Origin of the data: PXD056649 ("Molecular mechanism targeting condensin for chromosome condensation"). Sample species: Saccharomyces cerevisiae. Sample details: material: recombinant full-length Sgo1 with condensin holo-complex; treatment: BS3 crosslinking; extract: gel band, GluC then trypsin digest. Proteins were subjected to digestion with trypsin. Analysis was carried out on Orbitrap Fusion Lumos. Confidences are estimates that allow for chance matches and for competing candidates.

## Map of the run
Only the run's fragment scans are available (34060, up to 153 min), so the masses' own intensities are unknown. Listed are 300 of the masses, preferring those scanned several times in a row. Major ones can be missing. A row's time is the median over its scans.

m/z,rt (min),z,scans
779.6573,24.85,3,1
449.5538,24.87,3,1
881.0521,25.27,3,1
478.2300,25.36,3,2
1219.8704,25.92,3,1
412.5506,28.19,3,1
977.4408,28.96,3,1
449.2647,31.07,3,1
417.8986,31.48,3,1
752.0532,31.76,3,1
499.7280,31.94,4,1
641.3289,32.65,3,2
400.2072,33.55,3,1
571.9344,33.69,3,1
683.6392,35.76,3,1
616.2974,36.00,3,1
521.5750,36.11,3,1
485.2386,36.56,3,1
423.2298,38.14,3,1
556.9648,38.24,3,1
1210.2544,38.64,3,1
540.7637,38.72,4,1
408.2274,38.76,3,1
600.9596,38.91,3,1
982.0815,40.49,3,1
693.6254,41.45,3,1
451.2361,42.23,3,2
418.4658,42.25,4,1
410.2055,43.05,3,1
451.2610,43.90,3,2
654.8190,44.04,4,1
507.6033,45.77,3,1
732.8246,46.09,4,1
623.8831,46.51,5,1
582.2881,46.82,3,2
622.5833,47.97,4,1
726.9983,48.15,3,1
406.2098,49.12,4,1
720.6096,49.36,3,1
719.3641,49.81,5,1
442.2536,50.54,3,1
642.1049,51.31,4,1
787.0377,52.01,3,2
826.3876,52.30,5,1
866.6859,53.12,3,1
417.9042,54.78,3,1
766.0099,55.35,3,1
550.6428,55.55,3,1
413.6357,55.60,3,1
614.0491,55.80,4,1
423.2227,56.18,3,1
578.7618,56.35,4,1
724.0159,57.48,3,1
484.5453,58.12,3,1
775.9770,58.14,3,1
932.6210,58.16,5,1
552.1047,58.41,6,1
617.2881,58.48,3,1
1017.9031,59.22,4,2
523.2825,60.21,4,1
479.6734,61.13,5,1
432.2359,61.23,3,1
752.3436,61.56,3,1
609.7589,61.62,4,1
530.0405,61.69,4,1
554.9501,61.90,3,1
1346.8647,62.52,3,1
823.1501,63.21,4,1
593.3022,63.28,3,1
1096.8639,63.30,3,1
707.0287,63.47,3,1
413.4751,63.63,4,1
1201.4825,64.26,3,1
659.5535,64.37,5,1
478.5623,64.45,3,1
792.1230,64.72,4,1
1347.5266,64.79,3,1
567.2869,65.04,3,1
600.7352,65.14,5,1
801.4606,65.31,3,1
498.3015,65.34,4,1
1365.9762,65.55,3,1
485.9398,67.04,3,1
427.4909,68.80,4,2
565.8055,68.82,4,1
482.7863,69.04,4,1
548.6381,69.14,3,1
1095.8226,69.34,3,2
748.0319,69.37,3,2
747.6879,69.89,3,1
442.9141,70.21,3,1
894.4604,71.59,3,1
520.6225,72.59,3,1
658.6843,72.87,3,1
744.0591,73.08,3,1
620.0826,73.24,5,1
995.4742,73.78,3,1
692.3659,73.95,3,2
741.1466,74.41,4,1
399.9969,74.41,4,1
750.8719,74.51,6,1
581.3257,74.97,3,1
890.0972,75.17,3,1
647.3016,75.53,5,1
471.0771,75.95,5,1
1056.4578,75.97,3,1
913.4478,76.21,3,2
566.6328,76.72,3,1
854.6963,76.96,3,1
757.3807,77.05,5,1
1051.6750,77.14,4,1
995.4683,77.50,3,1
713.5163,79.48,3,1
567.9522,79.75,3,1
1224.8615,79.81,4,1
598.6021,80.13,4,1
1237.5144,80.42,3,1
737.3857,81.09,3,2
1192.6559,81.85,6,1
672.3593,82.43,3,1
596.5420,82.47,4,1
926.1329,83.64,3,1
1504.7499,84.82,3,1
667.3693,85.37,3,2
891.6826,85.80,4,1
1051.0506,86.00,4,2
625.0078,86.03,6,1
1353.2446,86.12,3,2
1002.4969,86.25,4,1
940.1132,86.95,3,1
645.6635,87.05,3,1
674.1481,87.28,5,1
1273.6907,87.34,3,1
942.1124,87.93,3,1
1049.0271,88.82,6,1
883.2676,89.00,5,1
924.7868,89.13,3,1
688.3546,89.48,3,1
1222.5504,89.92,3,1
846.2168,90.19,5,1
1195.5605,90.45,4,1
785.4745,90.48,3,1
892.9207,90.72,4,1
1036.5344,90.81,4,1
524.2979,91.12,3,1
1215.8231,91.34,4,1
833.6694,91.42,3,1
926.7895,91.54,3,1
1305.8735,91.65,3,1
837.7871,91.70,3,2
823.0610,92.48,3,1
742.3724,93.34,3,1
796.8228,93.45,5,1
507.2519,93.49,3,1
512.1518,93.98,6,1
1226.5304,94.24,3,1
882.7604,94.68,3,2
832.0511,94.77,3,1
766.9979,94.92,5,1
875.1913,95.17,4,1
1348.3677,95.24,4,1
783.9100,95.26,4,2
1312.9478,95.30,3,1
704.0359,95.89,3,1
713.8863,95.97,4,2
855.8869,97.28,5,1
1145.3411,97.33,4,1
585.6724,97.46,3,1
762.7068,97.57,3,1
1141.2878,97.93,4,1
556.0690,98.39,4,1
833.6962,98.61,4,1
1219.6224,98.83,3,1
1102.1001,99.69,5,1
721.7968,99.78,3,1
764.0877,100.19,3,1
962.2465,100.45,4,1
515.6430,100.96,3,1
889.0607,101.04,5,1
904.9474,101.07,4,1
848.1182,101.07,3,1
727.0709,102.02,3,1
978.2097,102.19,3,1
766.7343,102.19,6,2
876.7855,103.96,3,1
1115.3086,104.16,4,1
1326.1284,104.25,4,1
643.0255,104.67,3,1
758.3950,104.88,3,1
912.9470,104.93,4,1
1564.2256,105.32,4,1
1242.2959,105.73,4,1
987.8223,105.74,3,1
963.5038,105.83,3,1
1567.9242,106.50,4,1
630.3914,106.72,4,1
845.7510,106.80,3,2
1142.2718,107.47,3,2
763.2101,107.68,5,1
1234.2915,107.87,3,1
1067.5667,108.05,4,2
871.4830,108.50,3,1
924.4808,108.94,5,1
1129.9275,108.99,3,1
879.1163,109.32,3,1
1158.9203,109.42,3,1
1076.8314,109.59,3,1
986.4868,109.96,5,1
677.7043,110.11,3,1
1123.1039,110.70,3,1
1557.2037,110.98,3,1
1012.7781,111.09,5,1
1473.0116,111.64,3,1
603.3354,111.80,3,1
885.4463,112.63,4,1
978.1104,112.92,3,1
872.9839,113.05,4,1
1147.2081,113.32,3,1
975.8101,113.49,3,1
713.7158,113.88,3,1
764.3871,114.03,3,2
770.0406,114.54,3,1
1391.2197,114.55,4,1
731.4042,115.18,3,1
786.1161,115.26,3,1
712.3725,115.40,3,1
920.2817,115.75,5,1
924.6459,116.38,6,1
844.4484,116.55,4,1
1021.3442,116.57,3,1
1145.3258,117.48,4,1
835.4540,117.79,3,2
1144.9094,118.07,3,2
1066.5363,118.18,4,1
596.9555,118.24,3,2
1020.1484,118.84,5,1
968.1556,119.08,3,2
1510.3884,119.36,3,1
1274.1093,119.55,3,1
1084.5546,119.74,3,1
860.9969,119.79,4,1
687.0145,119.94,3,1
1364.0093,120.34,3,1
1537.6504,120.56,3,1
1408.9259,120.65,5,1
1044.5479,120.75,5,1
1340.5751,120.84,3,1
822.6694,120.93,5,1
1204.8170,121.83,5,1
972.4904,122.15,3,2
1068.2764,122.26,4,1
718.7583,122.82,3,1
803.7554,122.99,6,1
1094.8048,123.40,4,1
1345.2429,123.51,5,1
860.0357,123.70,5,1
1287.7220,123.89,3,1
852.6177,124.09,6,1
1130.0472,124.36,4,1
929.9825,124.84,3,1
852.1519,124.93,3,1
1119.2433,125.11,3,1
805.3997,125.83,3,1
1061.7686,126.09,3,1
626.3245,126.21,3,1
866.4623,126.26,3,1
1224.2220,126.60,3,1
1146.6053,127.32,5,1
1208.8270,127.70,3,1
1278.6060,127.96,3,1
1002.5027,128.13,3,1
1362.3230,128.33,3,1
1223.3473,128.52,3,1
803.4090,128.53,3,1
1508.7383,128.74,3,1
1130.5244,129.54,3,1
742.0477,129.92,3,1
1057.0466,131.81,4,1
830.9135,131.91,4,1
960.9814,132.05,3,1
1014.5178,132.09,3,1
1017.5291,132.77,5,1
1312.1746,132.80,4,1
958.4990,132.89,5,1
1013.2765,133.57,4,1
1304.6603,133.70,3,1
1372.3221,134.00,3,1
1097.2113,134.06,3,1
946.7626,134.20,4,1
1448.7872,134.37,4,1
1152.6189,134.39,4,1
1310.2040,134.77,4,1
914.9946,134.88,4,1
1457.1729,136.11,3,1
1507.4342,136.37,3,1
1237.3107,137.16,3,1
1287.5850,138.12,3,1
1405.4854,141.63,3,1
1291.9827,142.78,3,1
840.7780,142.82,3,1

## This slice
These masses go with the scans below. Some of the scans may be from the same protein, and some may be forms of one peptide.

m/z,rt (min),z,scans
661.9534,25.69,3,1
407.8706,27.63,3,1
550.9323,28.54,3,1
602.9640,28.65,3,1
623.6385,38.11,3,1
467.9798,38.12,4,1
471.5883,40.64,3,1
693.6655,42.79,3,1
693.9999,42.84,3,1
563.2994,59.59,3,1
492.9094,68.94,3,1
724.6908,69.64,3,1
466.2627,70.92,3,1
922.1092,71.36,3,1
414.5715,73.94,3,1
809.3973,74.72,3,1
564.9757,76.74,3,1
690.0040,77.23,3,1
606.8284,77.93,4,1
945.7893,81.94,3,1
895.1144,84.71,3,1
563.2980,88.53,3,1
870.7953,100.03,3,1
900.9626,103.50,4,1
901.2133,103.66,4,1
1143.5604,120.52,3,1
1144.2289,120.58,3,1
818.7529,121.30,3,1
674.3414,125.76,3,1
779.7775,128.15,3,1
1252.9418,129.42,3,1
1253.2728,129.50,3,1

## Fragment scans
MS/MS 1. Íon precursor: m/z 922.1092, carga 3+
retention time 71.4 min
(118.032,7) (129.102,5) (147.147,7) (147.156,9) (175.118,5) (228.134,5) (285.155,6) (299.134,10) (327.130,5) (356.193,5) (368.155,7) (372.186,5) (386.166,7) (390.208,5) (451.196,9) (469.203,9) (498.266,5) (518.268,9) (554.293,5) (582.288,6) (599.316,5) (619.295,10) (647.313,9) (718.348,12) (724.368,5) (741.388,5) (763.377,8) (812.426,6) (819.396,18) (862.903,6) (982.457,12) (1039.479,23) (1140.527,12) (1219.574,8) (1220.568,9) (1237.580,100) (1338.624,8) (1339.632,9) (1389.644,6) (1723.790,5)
Peptide: LNSAAAAAAAAASPSNSTPTGYTAEQQSR (prob. 99%)
Protein: Inhibitory regulator protein IRA2 (IRA2, P19158)
Identified fragments:
y11	1237.580
y9	1039.479
y7	819.396
y6	718.348
y10	1140.527
y8	982.457
y11^2	619.295
internal-PSN	299.134
y12 13C	1339.632
y4	518.268
y5	647.313
y11-H2O 13C	1220.568
y12	1338.624
y11-H2O	1219.574
internal-EQQ	386.166
internal-EQQ-H2O	368.155
b10	812.426
internal-AAAA	285.155
b7-NH3	582.288
b9	741.388
b7	599.316
y1	175.118
b2	228.134
y3	390.208
y16	1723.790
b9-NH3	724.368

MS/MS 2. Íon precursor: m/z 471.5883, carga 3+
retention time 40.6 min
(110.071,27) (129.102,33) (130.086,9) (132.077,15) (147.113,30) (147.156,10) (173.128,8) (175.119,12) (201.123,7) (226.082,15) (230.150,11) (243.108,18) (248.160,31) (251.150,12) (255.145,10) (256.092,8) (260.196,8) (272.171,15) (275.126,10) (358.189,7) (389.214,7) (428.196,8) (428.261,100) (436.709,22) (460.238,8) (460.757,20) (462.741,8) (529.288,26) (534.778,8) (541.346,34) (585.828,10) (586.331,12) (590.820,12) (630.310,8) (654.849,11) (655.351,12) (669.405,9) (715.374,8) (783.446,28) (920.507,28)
Peptide: NQLHHNQIGVPR (prob. 99%)
Protein: GID complex subunit 8 (GID8, P40208)
Identified fragments:
y4	428.261
y5	541.346
y8	920.507
y7	783.446
imm. H	110.071
y9^2	529.288
b7^2	436.709
y8^2	460.757
b2	243.108
b2-NH3	226.082
y2	272.171
y1	175.119
internal-LH	251.150
y10^2 13C	586.331
y10^2	585.828
internal-HH	275.126
y2-NH3	255.145
y6	669.405
b7-NH3^2	428.196
b5	630.310

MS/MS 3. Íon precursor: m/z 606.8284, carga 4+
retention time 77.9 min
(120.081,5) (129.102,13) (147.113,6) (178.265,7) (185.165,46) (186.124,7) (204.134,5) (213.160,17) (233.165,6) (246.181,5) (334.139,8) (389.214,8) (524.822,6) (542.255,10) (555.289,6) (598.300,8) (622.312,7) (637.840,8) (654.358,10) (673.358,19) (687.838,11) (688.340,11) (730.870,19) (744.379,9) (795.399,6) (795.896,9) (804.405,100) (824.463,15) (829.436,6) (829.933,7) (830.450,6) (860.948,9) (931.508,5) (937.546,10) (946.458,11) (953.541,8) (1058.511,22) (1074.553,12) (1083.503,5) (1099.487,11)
Peptide: KPNNTVIGILMGKPQVDNSGDVK (prob. 90%)
Protein: Oxysterol-binding protein homolog 1 (SWH1, P35845)
Identified fragments:
y10	1058.511
b8	824.463
y1-H2O	129.102
y13^2 13C	688.340
y13^2	687.838
b9	937.546
b6	654.358
y14^2	744.379
y16^2 13C	829.933
y12^2	622.312
b5	555.289
y1	147.113
y16^2	829.436
y2	246.181

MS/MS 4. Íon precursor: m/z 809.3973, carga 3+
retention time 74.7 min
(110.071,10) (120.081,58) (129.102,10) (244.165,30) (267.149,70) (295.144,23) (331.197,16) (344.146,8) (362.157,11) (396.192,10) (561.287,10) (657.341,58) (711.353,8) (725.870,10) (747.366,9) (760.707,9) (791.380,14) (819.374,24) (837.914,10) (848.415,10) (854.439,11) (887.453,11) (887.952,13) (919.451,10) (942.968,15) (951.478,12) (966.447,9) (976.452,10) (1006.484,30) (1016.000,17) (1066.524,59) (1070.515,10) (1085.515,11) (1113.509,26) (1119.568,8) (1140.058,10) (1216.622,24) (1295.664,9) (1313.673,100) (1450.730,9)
Peptide: FFTEQVSHHPPISATWTESPK (prob. 99%)
Protein: Oxysterol-binding protein homolog 1 (SWH1, P35845)
Identified fragments:
y12	1313.673
a2	267.149
y19^2	1066.524
y12^2	657.341
imm. F	120.081
y2	244.165
y9	1006.484
b9	1113.509
y11	1216.622
b2	295.144
y18^2	1016.000
y3	331.197
y17-NH3^2	942.968
y16^2 13C	887.952
y17^2	951.478
a9	1085.515
y16^2	887.453
internal-SHH	362.157
y15^2	837.914
y13^2	725.870
y8	919.451
y7	848.415
b8	976.452
b3	396.192
imm. H	110.071
y5	561.287
y20^2	1140.058
y1-H2O	129.102
y13	1450.730
y12-H2O	1295.664
y6	747.366
y10	1119.568
y19^3	711.353
internal-SHH-H2O	344.146

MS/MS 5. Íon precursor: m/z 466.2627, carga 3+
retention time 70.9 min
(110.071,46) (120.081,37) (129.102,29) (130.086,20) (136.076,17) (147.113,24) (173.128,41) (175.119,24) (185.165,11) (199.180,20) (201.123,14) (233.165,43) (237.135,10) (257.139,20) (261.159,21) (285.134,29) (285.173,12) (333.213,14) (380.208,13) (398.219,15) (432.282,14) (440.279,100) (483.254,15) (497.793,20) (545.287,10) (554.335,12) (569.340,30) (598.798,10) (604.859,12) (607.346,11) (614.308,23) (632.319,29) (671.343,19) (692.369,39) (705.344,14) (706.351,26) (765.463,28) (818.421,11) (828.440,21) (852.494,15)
Peptide: HFLFSPVHVSVK (prob. 99%)
Protein: Sterol esterase 1 (YEH1, Q07804)
Identified fragments:
imm. H	110.071
internal-FL-CO	233.165
imm. F	120.081
y5	569.340
b5	632.319
b2	285.134
y1-H2O	129.102
y7	765.463
y1	147.113
b5-H2O	614.308
internal-FL	261.159
b7	828.440
y1-NH3	130.086
a2	257.139
b8^2	483.254
y8	852.494
b3	398.219
y3	333.213
y4	432.282
b3-H2O	380.208
y5^2	285.173
b4	545.287
internal-VH	237.135

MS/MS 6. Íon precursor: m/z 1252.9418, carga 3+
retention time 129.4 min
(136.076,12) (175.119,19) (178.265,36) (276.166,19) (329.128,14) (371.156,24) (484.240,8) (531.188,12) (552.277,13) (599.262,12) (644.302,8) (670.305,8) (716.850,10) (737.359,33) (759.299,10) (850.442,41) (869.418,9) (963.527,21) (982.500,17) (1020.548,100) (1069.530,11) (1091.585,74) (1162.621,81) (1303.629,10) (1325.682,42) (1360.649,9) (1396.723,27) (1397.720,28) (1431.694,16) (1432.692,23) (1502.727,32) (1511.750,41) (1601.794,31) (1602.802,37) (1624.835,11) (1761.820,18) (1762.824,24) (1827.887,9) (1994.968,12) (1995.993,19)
Peptide: YTIEHPQLSSFGAAVC(+57.02)PASDIDAYAAGLINAFETR as its M+1 isotope (prob. 99%)
Protein: Inhibitory regulator protein IRA2 (IRA2, P19158)
Identified fragments:
y9	1020.548
y11	1162.621
y10	1091.585
y12	1325.682
y14	1511.750
y7	850.442
b15 13C	1602.802
y6	737.359
b14	1502.727
b15	1601.794
y13 13C	1397.720
y13	1396.723
b16 13C	1762.824
internal-PASD	371.156
b13 13C	1432.692
y8	963.527
y1	175.119
y2	276.166
b16	1761.820
b8	982.500
b13	1431.694
internal-C(+57.02)PA	329.128
y4	552.277
y19	1994.968
imm. Y	136.076
b9	1069.530
y15	1624.835
b11	1303.629
b12	1360.649
b7	869.418
b5	644.302
internal-PASDI	484.240

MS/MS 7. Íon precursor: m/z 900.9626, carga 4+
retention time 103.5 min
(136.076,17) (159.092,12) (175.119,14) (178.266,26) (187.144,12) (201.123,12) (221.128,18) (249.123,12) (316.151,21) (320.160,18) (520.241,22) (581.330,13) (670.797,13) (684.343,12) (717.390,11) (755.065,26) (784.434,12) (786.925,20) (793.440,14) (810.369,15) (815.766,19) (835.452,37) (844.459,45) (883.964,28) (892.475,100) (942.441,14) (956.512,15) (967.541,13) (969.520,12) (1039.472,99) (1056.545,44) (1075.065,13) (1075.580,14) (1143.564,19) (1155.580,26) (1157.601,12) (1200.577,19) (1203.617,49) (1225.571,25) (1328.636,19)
Peptide: TFAVQHLGLWYITIRPDHNISVPEETYSWK (prob. 90%)
Protein: Oxysterol-binding protein homolog 1 (SWH1, P35845)
Identified fragments:
y8	1039.472
b19^3	755.065
y10	1225.571
y8^2	520.241
a2	221.128
b3	320.160
imm. Y	136.076
b9	967.541
b18^2	1075.065
b2	249.123
imm. W	159.092
b6	684.343

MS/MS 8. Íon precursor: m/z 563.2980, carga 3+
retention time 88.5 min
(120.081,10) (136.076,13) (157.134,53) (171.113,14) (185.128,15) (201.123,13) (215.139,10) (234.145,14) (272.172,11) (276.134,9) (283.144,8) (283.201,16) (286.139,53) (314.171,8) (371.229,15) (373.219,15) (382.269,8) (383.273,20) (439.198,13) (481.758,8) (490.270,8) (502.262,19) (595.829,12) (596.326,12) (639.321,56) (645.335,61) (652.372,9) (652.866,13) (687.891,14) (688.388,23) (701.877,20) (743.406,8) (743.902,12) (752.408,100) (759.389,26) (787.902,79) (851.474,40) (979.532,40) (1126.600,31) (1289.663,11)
Peptide: IGDIYFQVLHETPR (prob. 99%)
Protein: Inhibitory regulator protein IRA2 (IRA2, P19158)
Identified fragments:
y6	752.408
y13^2	787.902
y10^2	645.335
y5	639.321
b3	286.139
y7	851.474
y8	979.532
y9	1126.600
y12^2	759.389
y11^2	701.877
y4	502.262
y3	373.219
b2	171.113
internal-YFQ	439.198
imm. Y	136.076
y10	1289.663
y2	272.172
imm. F	120.081
internal-FQ	276.134
y8^2	490.270
y8-NH3^2	481.758

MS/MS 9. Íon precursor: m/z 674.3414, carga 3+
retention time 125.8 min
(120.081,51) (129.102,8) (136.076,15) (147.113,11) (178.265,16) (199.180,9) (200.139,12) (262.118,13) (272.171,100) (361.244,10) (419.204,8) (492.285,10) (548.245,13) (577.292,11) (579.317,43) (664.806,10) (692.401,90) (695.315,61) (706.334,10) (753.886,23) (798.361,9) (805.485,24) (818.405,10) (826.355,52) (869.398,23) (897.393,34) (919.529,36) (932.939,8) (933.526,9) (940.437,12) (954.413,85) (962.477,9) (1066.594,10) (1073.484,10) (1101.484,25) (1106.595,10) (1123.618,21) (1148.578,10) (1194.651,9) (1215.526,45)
Peptide: RFDEFMAGFNIISMTLK as its M+1 isotope (prob. 90%)
Protein: Structural maintenance of chromosomes protein 4 (SMC4, Q12267)
Identified fragments:
y6	692.401
b8	954.413
b5	695.315
b6	826.355
imm. F	120.081
b10	1215.526
y5	579.317
y8	919.529
b7	897.393
b9	1101.484
y7	805.485
a7	869.398
y10	1123.618
internal-FN	262.118
b4	548.245
y1	147.113
y3	361.244
a9	1073.484
y10-NH3	1106.595
b11^2	664.806
y4	492.285
y9	1066.594
a6	798.361
y11	1194.651
y1-H2O	129.102
b3	419.204

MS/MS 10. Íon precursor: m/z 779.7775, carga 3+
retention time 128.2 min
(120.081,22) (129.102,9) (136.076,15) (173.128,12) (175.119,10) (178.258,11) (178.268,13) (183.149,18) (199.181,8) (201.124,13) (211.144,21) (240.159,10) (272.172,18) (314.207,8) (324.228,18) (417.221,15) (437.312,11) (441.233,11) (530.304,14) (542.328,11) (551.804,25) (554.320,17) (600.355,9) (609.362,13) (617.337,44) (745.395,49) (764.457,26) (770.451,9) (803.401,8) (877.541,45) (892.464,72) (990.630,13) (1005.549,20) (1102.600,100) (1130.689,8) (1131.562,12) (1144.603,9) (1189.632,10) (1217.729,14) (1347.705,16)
Peptide: IPIIPTELIGTSPLFQSIQNR (prob. 99%)
Protein: Mediator of replication checkpoint protein 1 (MRC1, P25588)
Identified fragments:
y9	1102.600
y7	892.464
y6	745.395
b8	877.541
y5	617.337
b7	764.457
y9^2	551.804
imm. F	120.081
b2	211.144
y8	1005.549
a2	183.149
b3	324.228
internal-PTELI	554.320
y12	1347.705
y3	417.221
y4	530.304
b9	990.630
internal-SI	201.124
internal-SI-CO	173.128
internal-IPTE	441.233
b4	437.312
y10	1189.632
y1	175.119
b11-H2O	1130.689

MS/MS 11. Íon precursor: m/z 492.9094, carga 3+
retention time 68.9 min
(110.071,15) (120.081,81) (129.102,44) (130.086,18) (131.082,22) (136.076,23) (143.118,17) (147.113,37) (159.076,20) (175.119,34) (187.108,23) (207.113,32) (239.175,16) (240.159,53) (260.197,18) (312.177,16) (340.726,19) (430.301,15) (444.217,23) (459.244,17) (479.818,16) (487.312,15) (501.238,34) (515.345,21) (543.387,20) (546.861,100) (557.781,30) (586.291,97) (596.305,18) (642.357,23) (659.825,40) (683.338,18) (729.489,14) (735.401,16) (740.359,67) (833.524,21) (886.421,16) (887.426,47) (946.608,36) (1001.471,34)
Peptide: ASFGLNFGSHFHR (prob. 99%)
Protein: Inhibitory regulator protein IRA2 (IRA2, P19158)
Identified fragments:
y10^2	586.291
imm. F	120.081
y6	740.359
y7	887.426
y11^2	659.825
y8^2	501.238
y1	175.119
y8	1001.471
y9^2	557.781
y7^2	444.217
a2	131.082
b2	159.076
y4	596.305
y5	683.338
y3	459.244
y2	312.177
imm. H	110.071

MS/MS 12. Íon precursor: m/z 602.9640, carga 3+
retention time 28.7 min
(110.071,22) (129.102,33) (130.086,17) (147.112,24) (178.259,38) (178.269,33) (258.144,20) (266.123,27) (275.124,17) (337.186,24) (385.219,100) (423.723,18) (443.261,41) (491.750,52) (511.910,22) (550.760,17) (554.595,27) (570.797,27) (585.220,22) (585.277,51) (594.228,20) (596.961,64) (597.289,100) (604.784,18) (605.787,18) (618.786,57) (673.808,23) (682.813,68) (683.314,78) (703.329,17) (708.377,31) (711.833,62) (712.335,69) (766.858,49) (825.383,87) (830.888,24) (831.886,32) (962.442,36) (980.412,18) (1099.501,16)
Peptide: RLDPNNDHHHQPAQK (prob. 99%)
Protein: Cell cycle serine/threonine-protein kinase CDC5/MSD2 (CDC5, P32562)
Identified fragments:
prec-NH3^3	597.289
b3	385.219
b7	825.383
b11^2 13C	683.314
y12^2 13C	712.335
b11^2	682.813
prec-H2O^3	596.961
y12^2	711.833
b10^2	618.786
y8^2	491.750
b13^2	766.858
y4	443.261
b8	962.442
y1-H2O	129.102
y6	708.377
internal-HQ	266.123
y1	147.112
b14^2	830.888
b11-H2O^2	673.808
imm. H	110.071
y2-NH3	258.144
internal-HH	275.124
y1-NH3	130.086
b9	1099.501

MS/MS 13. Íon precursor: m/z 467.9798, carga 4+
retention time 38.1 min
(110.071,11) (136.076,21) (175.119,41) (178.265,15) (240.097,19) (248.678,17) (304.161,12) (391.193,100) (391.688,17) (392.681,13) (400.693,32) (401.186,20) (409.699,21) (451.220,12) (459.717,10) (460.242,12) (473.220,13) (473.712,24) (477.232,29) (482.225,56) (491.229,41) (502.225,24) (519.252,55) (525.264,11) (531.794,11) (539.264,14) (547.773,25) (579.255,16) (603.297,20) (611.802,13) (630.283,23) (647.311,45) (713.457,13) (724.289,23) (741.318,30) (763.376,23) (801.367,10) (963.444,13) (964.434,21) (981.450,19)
Peptide: QLSHHQSYIQQQSER (prob. 99%)
Protein: Inhibitory regulator protein IRA2 (IRA2, P19158)
Identified fragments:
y3	391.193
b8-H2O^2	482.225
y4	519.252
y5	647.311
b8^2	491.229
y1	175.119
b7-H2O^2	400.693
b9^2	547.773
y4-NH3	502.225
y5-NH3	630.283
b7^2	409.699
b8-NH3	964.434
imm. Y	136.076
b7-NH3^2	401.186
b5	603.297
b8	981.450
b9-NH3^2	539.264
b10^2	611.802
b8-H2O	963.444
y2	304.161
imm. H	110.071
b7-NH3	801.367

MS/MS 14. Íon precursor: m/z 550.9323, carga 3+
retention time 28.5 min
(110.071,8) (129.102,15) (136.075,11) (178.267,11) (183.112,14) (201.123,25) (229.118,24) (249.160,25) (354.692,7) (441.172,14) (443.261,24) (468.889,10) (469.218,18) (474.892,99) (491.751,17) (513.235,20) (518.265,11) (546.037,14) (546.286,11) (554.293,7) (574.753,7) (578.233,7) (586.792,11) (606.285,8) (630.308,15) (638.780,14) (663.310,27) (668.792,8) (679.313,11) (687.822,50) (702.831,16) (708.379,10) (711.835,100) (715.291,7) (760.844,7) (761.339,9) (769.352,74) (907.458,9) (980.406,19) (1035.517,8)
Compared with scan 12, the neutral mass is about 156.10 Da lighter. Recurring here: scan 12's y4, y6, y8^2 and y12^2. Moved by the same mass: that scan's b3 to 229.118 (b2 here).
Peptide: LDPNNDHHHQPAQK (prob. 90%)
Protein: Cell cycle serine/threonine-protein kinase CDC5/MSD2 (CDC5, P32562)
Identified fragments:
y12^2	711.835
y12^3	474.892
y13^2	769.352
y11^2	663.310
a2	201.123
y4	443.261
b2	229.118
y13^3	513.235
y8^2	491.751
y12-H2O^2	702.831
y1-H2O	129.102
internal-DPNN	441.172
y6	708.379
y10^2	606.285
imm. H	110.071
internal-PNNDHH	715.291
y5-NH3	554.293
y6^2	354.692
internal-PNNDH	578.233

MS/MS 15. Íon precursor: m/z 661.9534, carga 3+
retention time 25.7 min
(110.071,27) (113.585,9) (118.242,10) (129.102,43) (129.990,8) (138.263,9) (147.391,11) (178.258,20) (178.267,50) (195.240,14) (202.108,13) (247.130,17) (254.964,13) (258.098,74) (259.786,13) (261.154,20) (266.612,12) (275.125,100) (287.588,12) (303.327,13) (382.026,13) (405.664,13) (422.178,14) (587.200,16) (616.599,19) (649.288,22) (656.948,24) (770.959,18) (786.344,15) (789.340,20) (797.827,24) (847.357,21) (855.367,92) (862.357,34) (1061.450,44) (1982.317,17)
Peptide: HHPYHNHPSNDSGNEKN (prob. 90%)
Protein: Forkhead transcription factor HCM1 (HCM1, P25364)
Identified fragments:
b2	275.125
y15^2	855.367
y10	1061.450
b15^2	862.357
imm. H	110.071
b14^2	797.827
internal-PYHNH	649.288
y2	261.154
a2	247.130
b6	786.344

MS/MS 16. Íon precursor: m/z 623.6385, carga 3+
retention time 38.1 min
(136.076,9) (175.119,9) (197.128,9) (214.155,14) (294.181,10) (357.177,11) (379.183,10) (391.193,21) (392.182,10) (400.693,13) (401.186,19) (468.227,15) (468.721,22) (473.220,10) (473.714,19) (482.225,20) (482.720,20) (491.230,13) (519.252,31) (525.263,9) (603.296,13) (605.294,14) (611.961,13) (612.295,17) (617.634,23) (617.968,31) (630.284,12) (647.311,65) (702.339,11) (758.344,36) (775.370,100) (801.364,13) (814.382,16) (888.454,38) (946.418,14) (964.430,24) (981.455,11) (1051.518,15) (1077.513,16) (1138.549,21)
Same neutral mass as scan 13, at another charge and at about the same time. Recurring here: scan 13's b5, b8, b8^2, y1, y3, y4 and y5.
Peptide: QLSHHQSYIQQQSER (prob. 99%)
Protein: Inhibitory regulator protein IRA2 (IRA2, P19158)
Identified fragments:
y6	775.370
y5	647.311
y7	888.454
y6-NH3	758.344
prec-NH3^3	617.968
y4	519.252
b8-NH3	964.430
prec-H2O^3	617.634
y9	1138.549
y3	391.193
b8-NH3^2	482.720
b8-H2O^2	482.225
b7-NH3^2	401.186
y13^2	814.382
b9-NH3	1077.513
y8	1051.518
a2	214.155
b5	603.296
b7-H2O^2	400.693
b7-NH3	801.364
b8^2	491.230
y5-NH3	630.284
b8	981.455
b6-H2O^2	357.177
y11^2	702.339
y6-H2O^2	379.183
y1	175.119
imm. Y	136.076

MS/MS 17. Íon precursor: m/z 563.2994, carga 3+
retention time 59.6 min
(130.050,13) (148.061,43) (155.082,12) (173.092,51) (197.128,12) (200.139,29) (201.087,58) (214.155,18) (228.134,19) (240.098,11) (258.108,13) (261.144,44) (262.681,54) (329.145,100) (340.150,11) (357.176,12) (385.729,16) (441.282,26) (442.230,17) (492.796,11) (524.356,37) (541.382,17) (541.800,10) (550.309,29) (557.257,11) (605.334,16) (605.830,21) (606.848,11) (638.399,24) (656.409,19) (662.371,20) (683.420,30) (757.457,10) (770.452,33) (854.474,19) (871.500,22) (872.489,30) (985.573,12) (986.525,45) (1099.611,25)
Peptide: TVGSSKASITYMGKTR as its M+1 isotope (prob. 50%)
Protein: Mediator of replication checkpoint protein 1 (MRC1, P25588), if the peptide is right
Identified fragments: nothing assigned

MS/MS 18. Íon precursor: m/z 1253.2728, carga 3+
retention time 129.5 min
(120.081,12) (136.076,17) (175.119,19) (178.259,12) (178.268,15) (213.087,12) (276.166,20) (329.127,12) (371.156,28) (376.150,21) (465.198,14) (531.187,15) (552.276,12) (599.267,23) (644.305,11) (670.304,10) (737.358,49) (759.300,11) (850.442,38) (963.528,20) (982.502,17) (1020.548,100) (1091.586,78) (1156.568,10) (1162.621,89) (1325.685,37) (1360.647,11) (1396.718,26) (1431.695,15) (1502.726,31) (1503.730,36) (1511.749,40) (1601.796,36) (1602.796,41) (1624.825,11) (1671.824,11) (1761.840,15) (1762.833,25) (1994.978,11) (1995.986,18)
Peptide: YTIEHPQLSSFGAAVC(+57.02)PASDIDAYAAGLINAFETR as its M+2 isotope (prob. 99%)
Protein: Inhibitory regulator protein IRA2 (IRA2, P19158)
Identified fragments:
y9	1020.548
y11	1162.621
y10	1091.586
y6	737.358
b15 13C	1602.796
y14	1511.749
y7	850.442
y12	1325.685
b15	1601.796
b14 13C	1503.730
b14	1502.726
internal-PASD	371.156
y13	1396.718
b16 13C	1762.833
internal-PASDID	599.267
y2	276.166
y8	963.528
y1	175.119
y19 13C	1995.986
b8	982.502
imm. Y	136.076
b16	1761.840
b13	1431.695
y4	552.276
imm. F	120.081
internal-C(+57.02)PA	329.127
y15	1624.825
b5	644.305
b12	1360.647
y19	1994.978
b10	1156.568

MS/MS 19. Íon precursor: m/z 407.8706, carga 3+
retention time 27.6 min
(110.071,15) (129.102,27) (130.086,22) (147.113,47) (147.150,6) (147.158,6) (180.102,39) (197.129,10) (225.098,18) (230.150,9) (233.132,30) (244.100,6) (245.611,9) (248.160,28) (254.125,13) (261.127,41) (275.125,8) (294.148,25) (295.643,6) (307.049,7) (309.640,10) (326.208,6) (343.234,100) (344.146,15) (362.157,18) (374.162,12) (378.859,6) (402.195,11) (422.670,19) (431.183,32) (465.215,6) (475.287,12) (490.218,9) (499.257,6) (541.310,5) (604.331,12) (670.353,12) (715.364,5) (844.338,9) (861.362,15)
Peptide: SHHQQENITK (prob. 99%)
Protein: GID complex subunit 8 (GID8, P40208)
Identified fragments:
y3-H2O	343.234
y1	147.113
b7^2	431.183
y2	248.160
y1-H2O	129.102
y1-NH3	130.086
b7-NH3^2	422.670
b3	362.157
b2	225.098
b3-H2O	344.146
b7	861.362
imm. H	110.071
b6^2	374.162
y4	475.287
y5	604.331
prec-NH3^3	402.195
b5^2	309.640
b4	490.218
y2-H2O	230.150
b4^2	245.611
b7-NH3	844.338
internal-HH	275.125
y9^3	378.859
y8^2	499.257
y6-NH3	715.364

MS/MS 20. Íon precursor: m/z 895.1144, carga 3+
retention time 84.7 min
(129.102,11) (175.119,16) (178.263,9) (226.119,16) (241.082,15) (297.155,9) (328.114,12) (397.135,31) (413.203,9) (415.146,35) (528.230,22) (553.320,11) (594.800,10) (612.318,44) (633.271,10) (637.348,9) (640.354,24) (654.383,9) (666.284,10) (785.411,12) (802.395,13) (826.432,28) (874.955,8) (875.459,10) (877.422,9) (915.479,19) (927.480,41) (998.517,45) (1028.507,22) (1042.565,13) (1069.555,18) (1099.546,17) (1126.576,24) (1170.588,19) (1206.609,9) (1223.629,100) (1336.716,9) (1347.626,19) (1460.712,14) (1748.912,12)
Peptide: (+42.01)-SESSISSSKPSVELPQATWSHLQR (prob. 99%)
Protein: Protein PET10 (PET10, P36139)
Identified fragments:
y10	1223.629
y8	998.517
y10^2	612.318
y7	927.480
b4-H2O	415.146
y6	826.432
y5	640.354
y9	1126.576
b5-H2O	528.230
b13	1347.626
y19^2	1069.555
y1	175.119
internal-PQ	226.119
b2-H2O	241.082
b14	1460.712
b3-H2O	328.114
y15	1748.912
y4	553.320
b6	633.271
y15^2 13C	875.459
y10-NH3	1206.609
y11	1336.716
internal-PSVE	413.203
internal-PQA	297.155
y15^2	874.955

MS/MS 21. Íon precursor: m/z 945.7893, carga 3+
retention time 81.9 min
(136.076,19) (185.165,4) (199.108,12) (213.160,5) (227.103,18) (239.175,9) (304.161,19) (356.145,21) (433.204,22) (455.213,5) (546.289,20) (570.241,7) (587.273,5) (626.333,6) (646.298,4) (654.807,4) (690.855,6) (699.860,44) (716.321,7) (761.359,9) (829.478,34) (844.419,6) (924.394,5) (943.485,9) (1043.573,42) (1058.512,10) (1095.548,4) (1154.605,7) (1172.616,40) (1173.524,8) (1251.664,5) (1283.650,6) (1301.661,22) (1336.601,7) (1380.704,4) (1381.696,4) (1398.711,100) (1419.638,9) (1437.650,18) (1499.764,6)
Peptide: unknown

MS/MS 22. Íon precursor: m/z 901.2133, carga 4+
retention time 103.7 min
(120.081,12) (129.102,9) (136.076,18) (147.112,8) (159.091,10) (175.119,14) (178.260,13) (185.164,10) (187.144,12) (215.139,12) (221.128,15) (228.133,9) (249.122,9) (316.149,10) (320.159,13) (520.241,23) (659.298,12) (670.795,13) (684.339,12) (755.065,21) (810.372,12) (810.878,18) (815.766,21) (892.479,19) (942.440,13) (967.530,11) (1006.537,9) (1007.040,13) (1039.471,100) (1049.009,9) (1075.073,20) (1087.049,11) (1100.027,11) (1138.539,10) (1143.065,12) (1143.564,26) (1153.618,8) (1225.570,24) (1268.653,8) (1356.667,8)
Peptide: TFAVQHLGLWYITIRPDHNISVPEETYSWK as its M+1 isotope (prob. 90%)
Protein: Oxysterol-binding protein homolog 1 (SWH1, P35845)
Identified fragments:
y8	1039.471
y19^2 13C	1143.564
y10	1225.570
y8^2	520.241
b19^3	755.065
b18^2	1075.073
imm. Y	136.076
a2	221.128
b17^2 13C	1007.040
b3	320.159
b6	684.339
internal-IT-CO	187.144
y19^2	1143.065
internal-IT	215.139
imm. F	120.081
b9	967.530
y9	1138.539
imm. W	159.091
b2	249.122
internal-VQ	228.133
y1-H2O	129.102
b17^2	1006.537
y1	147.112
b10	1153.618

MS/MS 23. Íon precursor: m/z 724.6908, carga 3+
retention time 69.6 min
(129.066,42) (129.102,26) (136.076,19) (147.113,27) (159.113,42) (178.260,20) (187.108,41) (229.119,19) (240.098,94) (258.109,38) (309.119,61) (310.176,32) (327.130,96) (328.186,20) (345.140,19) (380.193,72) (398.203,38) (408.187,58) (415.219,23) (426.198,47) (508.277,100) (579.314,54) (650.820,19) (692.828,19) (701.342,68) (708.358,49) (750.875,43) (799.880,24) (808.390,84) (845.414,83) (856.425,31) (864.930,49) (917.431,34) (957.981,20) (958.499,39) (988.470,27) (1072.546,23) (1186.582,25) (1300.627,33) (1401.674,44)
Peptide: EQSVIDVTNNNLHEAPTYK (prob. 99%)
Protein: Oxysterol-binding protein homolog 1 (SWH1, P35845)
Identified fragments:
y4	508.277
b3-H2O	327.130
b2-H2O	240.098
y14^2	808.390
y7	845.414
internal-LHE	380.193
y12^2	701.342
y5	579.314
y6	708.358
y15^2	864.930
b4-H2O	426.198
y12	1401.674
y13^2	750.875
internal-SV-CO	159.113
internal-SV	187.108
y8	958.499
b2	258.109
y11	1300.627
y2	310.176
y15-NH3^2	856.425
y1	147.113
y1-H2O	129.102
y10	1186.582
y14-NH3^2	799.880
internal-SVID	415.219
y9	1072.546
internal-VID	328.186
y17^2	957.981
internal-ID	229.119
imm. Y	136.076
y11^2	650.820
y12-NH3^2	692.828
b3	345.140

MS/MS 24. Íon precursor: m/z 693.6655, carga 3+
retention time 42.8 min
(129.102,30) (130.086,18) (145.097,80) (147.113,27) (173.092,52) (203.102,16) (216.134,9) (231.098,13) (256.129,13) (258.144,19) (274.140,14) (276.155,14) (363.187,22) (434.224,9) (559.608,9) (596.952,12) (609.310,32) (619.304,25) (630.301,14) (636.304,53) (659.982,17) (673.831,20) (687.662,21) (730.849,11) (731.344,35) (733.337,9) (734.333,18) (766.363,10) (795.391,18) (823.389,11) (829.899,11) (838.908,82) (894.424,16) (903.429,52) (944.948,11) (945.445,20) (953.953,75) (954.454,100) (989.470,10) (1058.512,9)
Peptide: TATESKDELRVDDANASEK (prob. 99%)
Protein: Putative tyrosine-protein phosphatase OCA6 (OCA6, Q12454)
Identified fragments:
y17^2 13C	954.454
y15^2	838.908
a2	145.097
y17^2	953.953
y17^3	636.304
b2	173.092
y16^2	903.429
y13^2	731.344
y11^2	609.310
y1-H2O	129.102
y1	147.113
y6	619.304
y3	363.187
prec-H2O^3	687.662
y12^2	673.831
y17-NH3^2	945.445
y2-H2O	258.144
y14^2	795.391
y1-NH3	130.086
y7	734.333
y18^3	659.982
internal-TE-CO	203.102
y16-H2O^2	894.424
y2	276.155
b3	274.140
internal-TE	231.098
b3-H2O	256.129
y17-H2O^2	944.948
b13^2	730.849
b15^2	823.389
y15-H2O^2	829.899
y18^2	989.470
b14^2	766.363
y4	434.224
b7	733.337
internal-SK	216.134

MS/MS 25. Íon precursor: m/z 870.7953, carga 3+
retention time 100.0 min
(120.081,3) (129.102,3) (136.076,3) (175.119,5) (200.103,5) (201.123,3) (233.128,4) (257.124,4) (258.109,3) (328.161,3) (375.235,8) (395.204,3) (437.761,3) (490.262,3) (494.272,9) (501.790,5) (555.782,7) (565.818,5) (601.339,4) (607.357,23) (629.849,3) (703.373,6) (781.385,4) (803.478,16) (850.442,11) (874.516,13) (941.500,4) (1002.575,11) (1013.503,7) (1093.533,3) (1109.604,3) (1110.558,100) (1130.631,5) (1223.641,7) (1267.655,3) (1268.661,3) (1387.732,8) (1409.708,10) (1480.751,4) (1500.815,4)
Peptide: AVSHVLPVAQQAGEIPYFNVDSIR (prob. 99%)
Protein: T-complex protein 1 subunit theta (CCT8, P47079)
Identified fragments:
y9	1110.558
b6	607.357
b8	803.478
b9	874.516
y7	850.442
b10	1002.575
y12	1409.708
b5	494.272
y3	375.235
b14	1387.732
y10	1223.641
y8	1013.503
y9^2	555.782
y6	703.373
y1	175.119
b11	1130.631
internal-AQ	200.103
b11^2	565.818
b10^2	501.790
b12^2	601.339
internal-QQ	257.124
y13	1480.751
b15	1500.815
internal-AQQ	328.161
b13^2	629.849
y9-NH3	1093.533
internal-SI	201.123
b9^2	437.761
y4	490.262
internal-AGE	258.109
imm. Y	136.076
imm. F	120.081
b4	395.204

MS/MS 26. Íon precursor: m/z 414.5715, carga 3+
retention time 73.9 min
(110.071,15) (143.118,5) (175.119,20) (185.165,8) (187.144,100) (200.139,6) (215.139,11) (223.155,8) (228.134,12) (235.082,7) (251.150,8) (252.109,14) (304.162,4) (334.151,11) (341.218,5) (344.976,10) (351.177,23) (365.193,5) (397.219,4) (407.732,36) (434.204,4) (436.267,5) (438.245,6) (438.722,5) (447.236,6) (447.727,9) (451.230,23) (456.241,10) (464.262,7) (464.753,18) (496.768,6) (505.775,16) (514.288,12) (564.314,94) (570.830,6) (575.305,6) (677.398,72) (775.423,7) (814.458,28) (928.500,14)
Peptide: TLVNHILFER (prob. 99%)
Protein: Inhibitory regulator protein IRA2 (IRA2, P19158)
Identified fragments:
a2	187.144
y4	564.314
y5	677.398
y6^2	407.732
y6	814.458
internal-VNH	351.177
y3	451.230
y1	175.119
y7^2	464.753
y8-NH3^2	505.775
imm. H	110.071
y7	928.500
internal-NH	252.109
y8^2	514.288
b2	215.139
y7-NH3^2	456.241
internal-HI-CO	223.155
internal-HI	251.150
internal-LVNH	464.262
y9^2	570.830
internal-NHI	365.193
y2	304.162
y3-NH3	434.204

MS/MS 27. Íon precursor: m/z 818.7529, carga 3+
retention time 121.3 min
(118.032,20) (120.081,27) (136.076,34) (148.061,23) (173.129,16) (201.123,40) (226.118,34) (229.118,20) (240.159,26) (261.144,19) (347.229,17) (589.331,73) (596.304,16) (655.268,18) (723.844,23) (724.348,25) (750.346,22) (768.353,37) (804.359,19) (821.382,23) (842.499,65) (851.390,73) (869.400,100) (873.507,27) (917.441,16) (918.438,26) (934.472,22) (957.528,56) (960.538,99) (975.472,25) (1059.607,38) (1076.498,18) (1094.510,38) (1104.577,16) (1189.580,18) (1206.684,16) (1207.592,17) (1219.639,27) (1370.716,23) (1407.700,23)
Peptide: C(+57.02)ITAFQSYIGENIDPLVELSGK (prob. 60%)
Protein: Adenylyl cyclase-associated protein (SRV2, P17555), if the peptide is right
Identified fragments:
y8	842.499
y9	957.528
imm. Y	136.076
imm. F	120.081
y13	1370.716

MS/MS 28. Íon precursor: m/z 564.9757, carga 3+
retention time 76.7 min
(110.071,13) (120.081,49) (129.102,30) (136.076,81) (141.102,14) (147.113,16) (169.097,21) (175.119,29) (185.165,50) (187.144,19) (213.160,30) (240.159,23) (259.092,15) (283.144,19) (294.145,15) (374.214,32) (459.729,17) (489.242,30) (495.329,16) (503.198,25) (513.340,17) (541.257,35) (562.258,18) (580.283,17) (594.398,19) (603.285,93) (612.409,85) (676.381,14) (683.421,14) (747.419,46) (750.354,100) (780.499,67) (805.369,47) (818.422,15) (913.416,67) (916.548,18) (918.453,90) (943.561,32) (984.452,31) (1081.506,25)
Peptide: KAVITVPAYFNDAQR (prob. 99%)
Protein: Ribosome-associated molecular chaperone SSB2 (SSB2, P40150) (or a close relative)
Identified fragments:
y6	750.354
y5	603.285
b6	612.409
imm. Y	136.076
y7	913.416
b8	780.499
internal-VI-CO	185.165
imm. F	120.081
y9^2	541.257
y3	374.214
b9	943.561
y8	984.452
internal-VI	213.160
y4	489.242
y1	175.119
y9	1081.506
internal-PA	169.097
b6-H2O	594.398
b5	513.340
b5-H2O	495.329
b3-H2O^2	141.102

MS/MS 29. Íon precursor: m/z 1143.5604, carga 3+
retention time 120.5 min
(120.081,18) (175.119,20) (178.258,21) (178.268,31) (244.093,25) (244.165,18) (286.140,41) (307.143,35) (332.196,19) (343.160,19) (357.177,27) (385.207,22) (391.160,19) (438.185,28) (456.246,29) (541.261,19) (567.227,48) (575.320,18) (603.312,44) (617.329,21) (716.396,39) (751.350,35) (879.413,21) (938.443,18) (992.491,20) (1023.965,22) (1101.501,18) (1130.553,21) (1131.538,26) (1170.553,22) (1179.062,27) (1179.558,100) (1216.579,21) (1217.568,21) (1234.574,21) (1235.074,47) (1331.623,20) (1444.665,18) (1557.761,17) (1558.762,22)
Peptide: GDIVAFLLDQPTINDC(+57.02)VLNNSHLQAIEMC(+57.02)K (prob. 99%)
Protein: Oxysterol-binding protein homolog 1 (SWH1, P35845)
Identified fragments:
y4	567.227
y21-NH3^2 13C	1235.074
b6	603.312
b3	286.140
b7	716.396
y2	307.143
y6	751.350
b5	456.246
y3	438.185
y20^2	1179.062
internal-LDQ	357.177
internal-DQ	244.093
b4	385.207
y13 13C	1558.762
y20-NH3^2	1170.553
y21-NH3^2	1234.574
y7	879.413
y10	1216.579
y8	992.491
internal-IND	343.160
internal-AFL	332.196
internal-PTIND	541.261
imm. F	120.081
y12	1444.665
a6	575.320
y13	1557.761

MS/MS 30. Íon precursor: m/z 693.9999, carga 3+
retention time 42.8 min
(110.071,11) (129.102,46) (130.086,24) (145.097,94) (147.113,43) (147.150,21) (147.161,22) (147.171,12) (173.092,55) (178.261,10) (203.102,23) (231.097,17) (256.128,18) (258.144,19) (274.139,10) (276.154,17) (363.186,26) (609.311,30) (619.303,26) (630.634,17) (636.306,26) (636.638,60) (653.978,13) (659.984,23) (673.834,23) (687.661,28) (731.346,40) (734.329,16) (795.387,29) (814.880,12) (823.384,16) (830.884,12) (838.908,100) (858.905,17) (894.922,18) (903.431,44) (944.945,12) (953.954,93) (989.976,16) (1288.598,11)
Peptide: TATESKDELRVDDANASEK as its M+1 isotope (prob. 99%)
Protein: Putative tyrosine-protein phosphatase OCA6 (OCA6, Q12454)
Identified fragments:
y15^2	838.908
a2	145.097
y17^2	953.954
y17^3 13C	636.638
b2	173.092
y1-H2O	129.102
y16^2	903.431
y1	147.113
y13^2	731.346
y11^2	609.311
y14^2	795.387
prec-H2O^3	687.661
y3	363.186
y17^3	636.306
y6	619.303
y1-NH3	130.086
y18^3	659.984
internal-TE-CO	203.102
y12^2	673.834
y2-H2O	258.144
y16-NH3^2	894.922
b3-H2O	256.128
internal-TE	231.097
b16^2	858.905
y2	276.154
b15^2	823.384
y7	734.329
y17-H2O^2	944.945
b15-NH3^2	814.880
b3	274.139

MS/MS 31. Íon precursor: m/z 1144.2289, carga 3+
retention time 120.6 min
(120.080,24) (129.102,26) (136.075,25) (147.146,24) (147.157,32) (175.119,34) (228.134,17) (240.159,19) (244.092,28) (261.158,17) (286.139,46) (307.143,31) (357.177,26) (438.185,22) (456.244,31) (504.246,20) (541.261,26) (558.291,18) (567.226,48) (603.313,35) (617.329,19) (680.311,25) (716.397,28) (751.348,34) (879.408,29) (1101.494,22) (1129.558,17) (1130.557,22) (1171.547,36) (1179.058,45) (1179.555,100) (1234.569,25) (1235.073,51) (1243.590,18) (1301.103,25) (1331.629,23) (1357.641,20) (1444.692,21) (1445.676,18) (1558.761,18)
Peptide: GDIVAFLLDQPTINDC(+57.02)VLNN(+0.98)SHLQAIEMC(+57.02)K as its M+1 isotope (prob. 50%) / GDIVAFLLDQPTINDC(+57.02)VLN(+0.98)NSHLQAIEMC(+57.02)K as its M+1 isotope (prob. 15%) / GDIVAFLLDQPTINDC(+57.02)VLNNSHLQAIEMC(+57.02)K as its M+2 isotope (prob. 15%)
Protein: Oxysterol-binding protein homolog 1 (SWH1, P35845), if the peptide is right
Identified fragments for the leading candidate:
y20^2	1179.555
y21-NH3^2	1235.073
y4	567.226
b3	286.139
b6	603.313
y6	751.348
b5	456.244
y2	307.143
y7	879.408
b7	716.397
internal-DQ	244.092
y1-H2O	129.102
internal-PTIND	541.261
internal-LDQ	357.177
y5	680.311
y21-H2O^2	1234.569
y22^2	1301.103
imm. F	120.080
y11	1331.629
y3	438.185
y9 13C	1130.557
y23^2	1357.641
y12	1445.676
y13	1558.761
y21^2	1243.590
internal-IN	228.134
internal-FL	261.158
y9	1129.558

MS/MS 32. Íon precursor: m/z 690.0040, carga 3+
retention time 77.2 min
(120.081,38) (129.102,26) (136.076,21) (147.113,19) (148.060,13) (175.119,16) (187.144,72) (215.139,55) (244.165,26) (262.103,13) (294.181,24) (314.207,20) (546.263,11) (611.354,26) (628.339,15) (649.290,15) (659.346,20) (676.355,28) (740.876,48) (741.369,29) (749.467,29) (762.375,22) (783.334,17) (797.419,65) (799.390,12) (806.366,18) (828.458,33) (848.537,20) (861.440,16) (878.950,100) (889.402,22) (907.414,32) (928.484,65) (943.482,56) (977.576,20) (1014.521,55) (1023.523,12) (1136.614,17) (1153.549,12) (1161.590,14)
Peptide: KPDYSSQTFADSLRPINE (prob. 90%)
Protein: Adenylyl cyclase-associated protein (SRV2, P17555)
Identified fragments:
y8	943.482
y9	1014.521
imm. F	120.081
y7	828.458
b8	907.414
b8-H2O	889.402
imm. Y	136.076
b7	806.366
y5	628.339
y10	1161.590
y2	262.103
y1	148.060

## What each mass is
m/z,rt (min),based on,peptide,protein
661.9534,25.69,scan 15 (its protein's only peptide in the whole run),HHPYHNHPSNDSGNEKN,HCM1 (rests on one peptide)
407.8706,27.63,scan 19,SHHQQENITK,GID8
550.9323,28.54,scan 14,LDPNNDHHHQPAQK,CDC5
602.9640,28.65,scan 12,RLDPNNDHHHQPAQK,CDC5
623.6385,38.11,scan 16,QLSHHQSYIQQQSER,IRA2
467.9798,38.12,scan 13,QLSHHQSYIQQQSER,IRA2
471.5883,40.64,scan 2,NQLHHNQIGVPR,GID8
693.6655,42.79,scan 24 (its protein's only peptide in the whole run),TATESKDELRVDDANASEK,OCA6 (rests on one peptide)
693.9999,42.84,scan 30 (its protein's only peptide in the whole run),TATESKDELRVDDANASEK as its M+1 isotope,OCA6 (rests on one peptide)
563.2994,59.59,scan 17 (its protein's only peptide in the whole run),TVGSSKASITYMGKTR as its M+1 isotope (only a guess),"MRC1, if the peptide is right (rests on one peptide)"
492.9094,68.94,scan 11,ASFGLNFGSHFHR,IRA2
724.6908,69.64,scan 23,EQSVIDVTNNNLHEAPTYK,SWH1
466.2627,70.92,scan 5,HFLFSPVHVSVK,YEH1
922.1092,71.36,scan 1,LNSAAAAAAAAASPSNSTPTGYTAEQQSR,IRA2
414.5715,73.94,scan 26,TLVNHILFER,IRA2
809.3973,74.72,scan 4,FFTEQVSHHPPISATWTESPK,SWH1
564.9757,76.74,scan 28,KAVITVPAYFNDAQR,SSB2 (or a close relative)
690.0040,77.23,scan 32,KPDYSSQTFADSLRPINE,SRV2
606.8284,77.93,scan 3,KPNNTVIGILMGKPQVDNSGDVK,SWH1
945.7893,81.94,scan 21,unassigned,-
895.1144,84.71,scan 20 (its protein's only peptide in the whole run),(+42.01)-SESSISSSKPSVELPQATWSHLQR,PET10 (rests on one peptide)
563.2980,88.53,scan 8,IGDIYFQVLHETPR,IRA2
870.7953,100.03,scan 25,AVSHVLPVAQQAGEIPYFNVDSIR,CCT8
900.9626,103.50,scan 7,TFAVQHLGLWYITIRPDHNISVPEETYSWK,SWH1
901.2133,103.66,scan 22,TFAVQHLGLWYITIRPDHNISVPEETYSWK as its M+1 isotope,SWH1
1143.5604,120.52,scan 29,GDIVAFLLDQPTINDC(+57.02)VLNNSHLQAIEMC(+57.02)K,SWH1
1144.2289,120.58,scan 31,GDIVAFLLDQPTINDC(+57.02)VLNN(+0.98)SHLQAIEMC(+57.02)K as its M+1 isotope (only a guess),"SWH1, if the peptide is right"
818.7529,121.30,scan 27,C(+57.02)ITAFQSYIGENIDPLVELSGK (uncertain),"SRV2, if the peptide is right"
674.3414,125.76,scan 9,RFDEFMAGFNIISMTLK as its M+1 isotope,SMC4
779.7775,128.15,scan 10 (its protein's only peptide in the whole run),IPIIPTELIGTSPLFQSIQNR,MRC1 (rests on one peptide)
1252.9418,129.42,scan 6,YTIEHPQLSSFGAAVC(+57.02)PASDIDAYAAGLINAFETR as its M+1 isotope,IRA2
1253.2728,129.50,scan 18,YTIEHPQLSSFGAAVC(+57.02)PASDIDAYAAGLINAFETR as its M+2 isotope,IRA2

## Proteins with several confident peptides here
- Scans 1, 6, 8, 11, 13, 16, 18 and 26: 6 peptides of Inhibitory regulator protein IRA2 (IRA2, P19158). These scans cover residues 24-33, 431-445, 517-545, 1682-1716, 2205-2218 and 2350-2362 of its 3079 residues.
- Scans 2 and 19: 2 peptides of GID complex subunit 8 (GID8, P40208). These scans cover residues 208-217 and 441-452 of its 455 residues.
- Scans 3, 4, 7, 22, 23 and 29: 5 peptides of Oxysterol-binding protein homolog 1 (SWH1, P35845). These scans cover residues 110-139, 267-285, 895-915 and 932-984 of its 1188 residues. Scan 31 may belong here too.
- Scans 12 and 14: 2 peptides of Cell cycle serine/threonine-protein kinase CDC5/MSD2 (CDC5, P32562). These scans cover residues 44-58 of its 705 residues.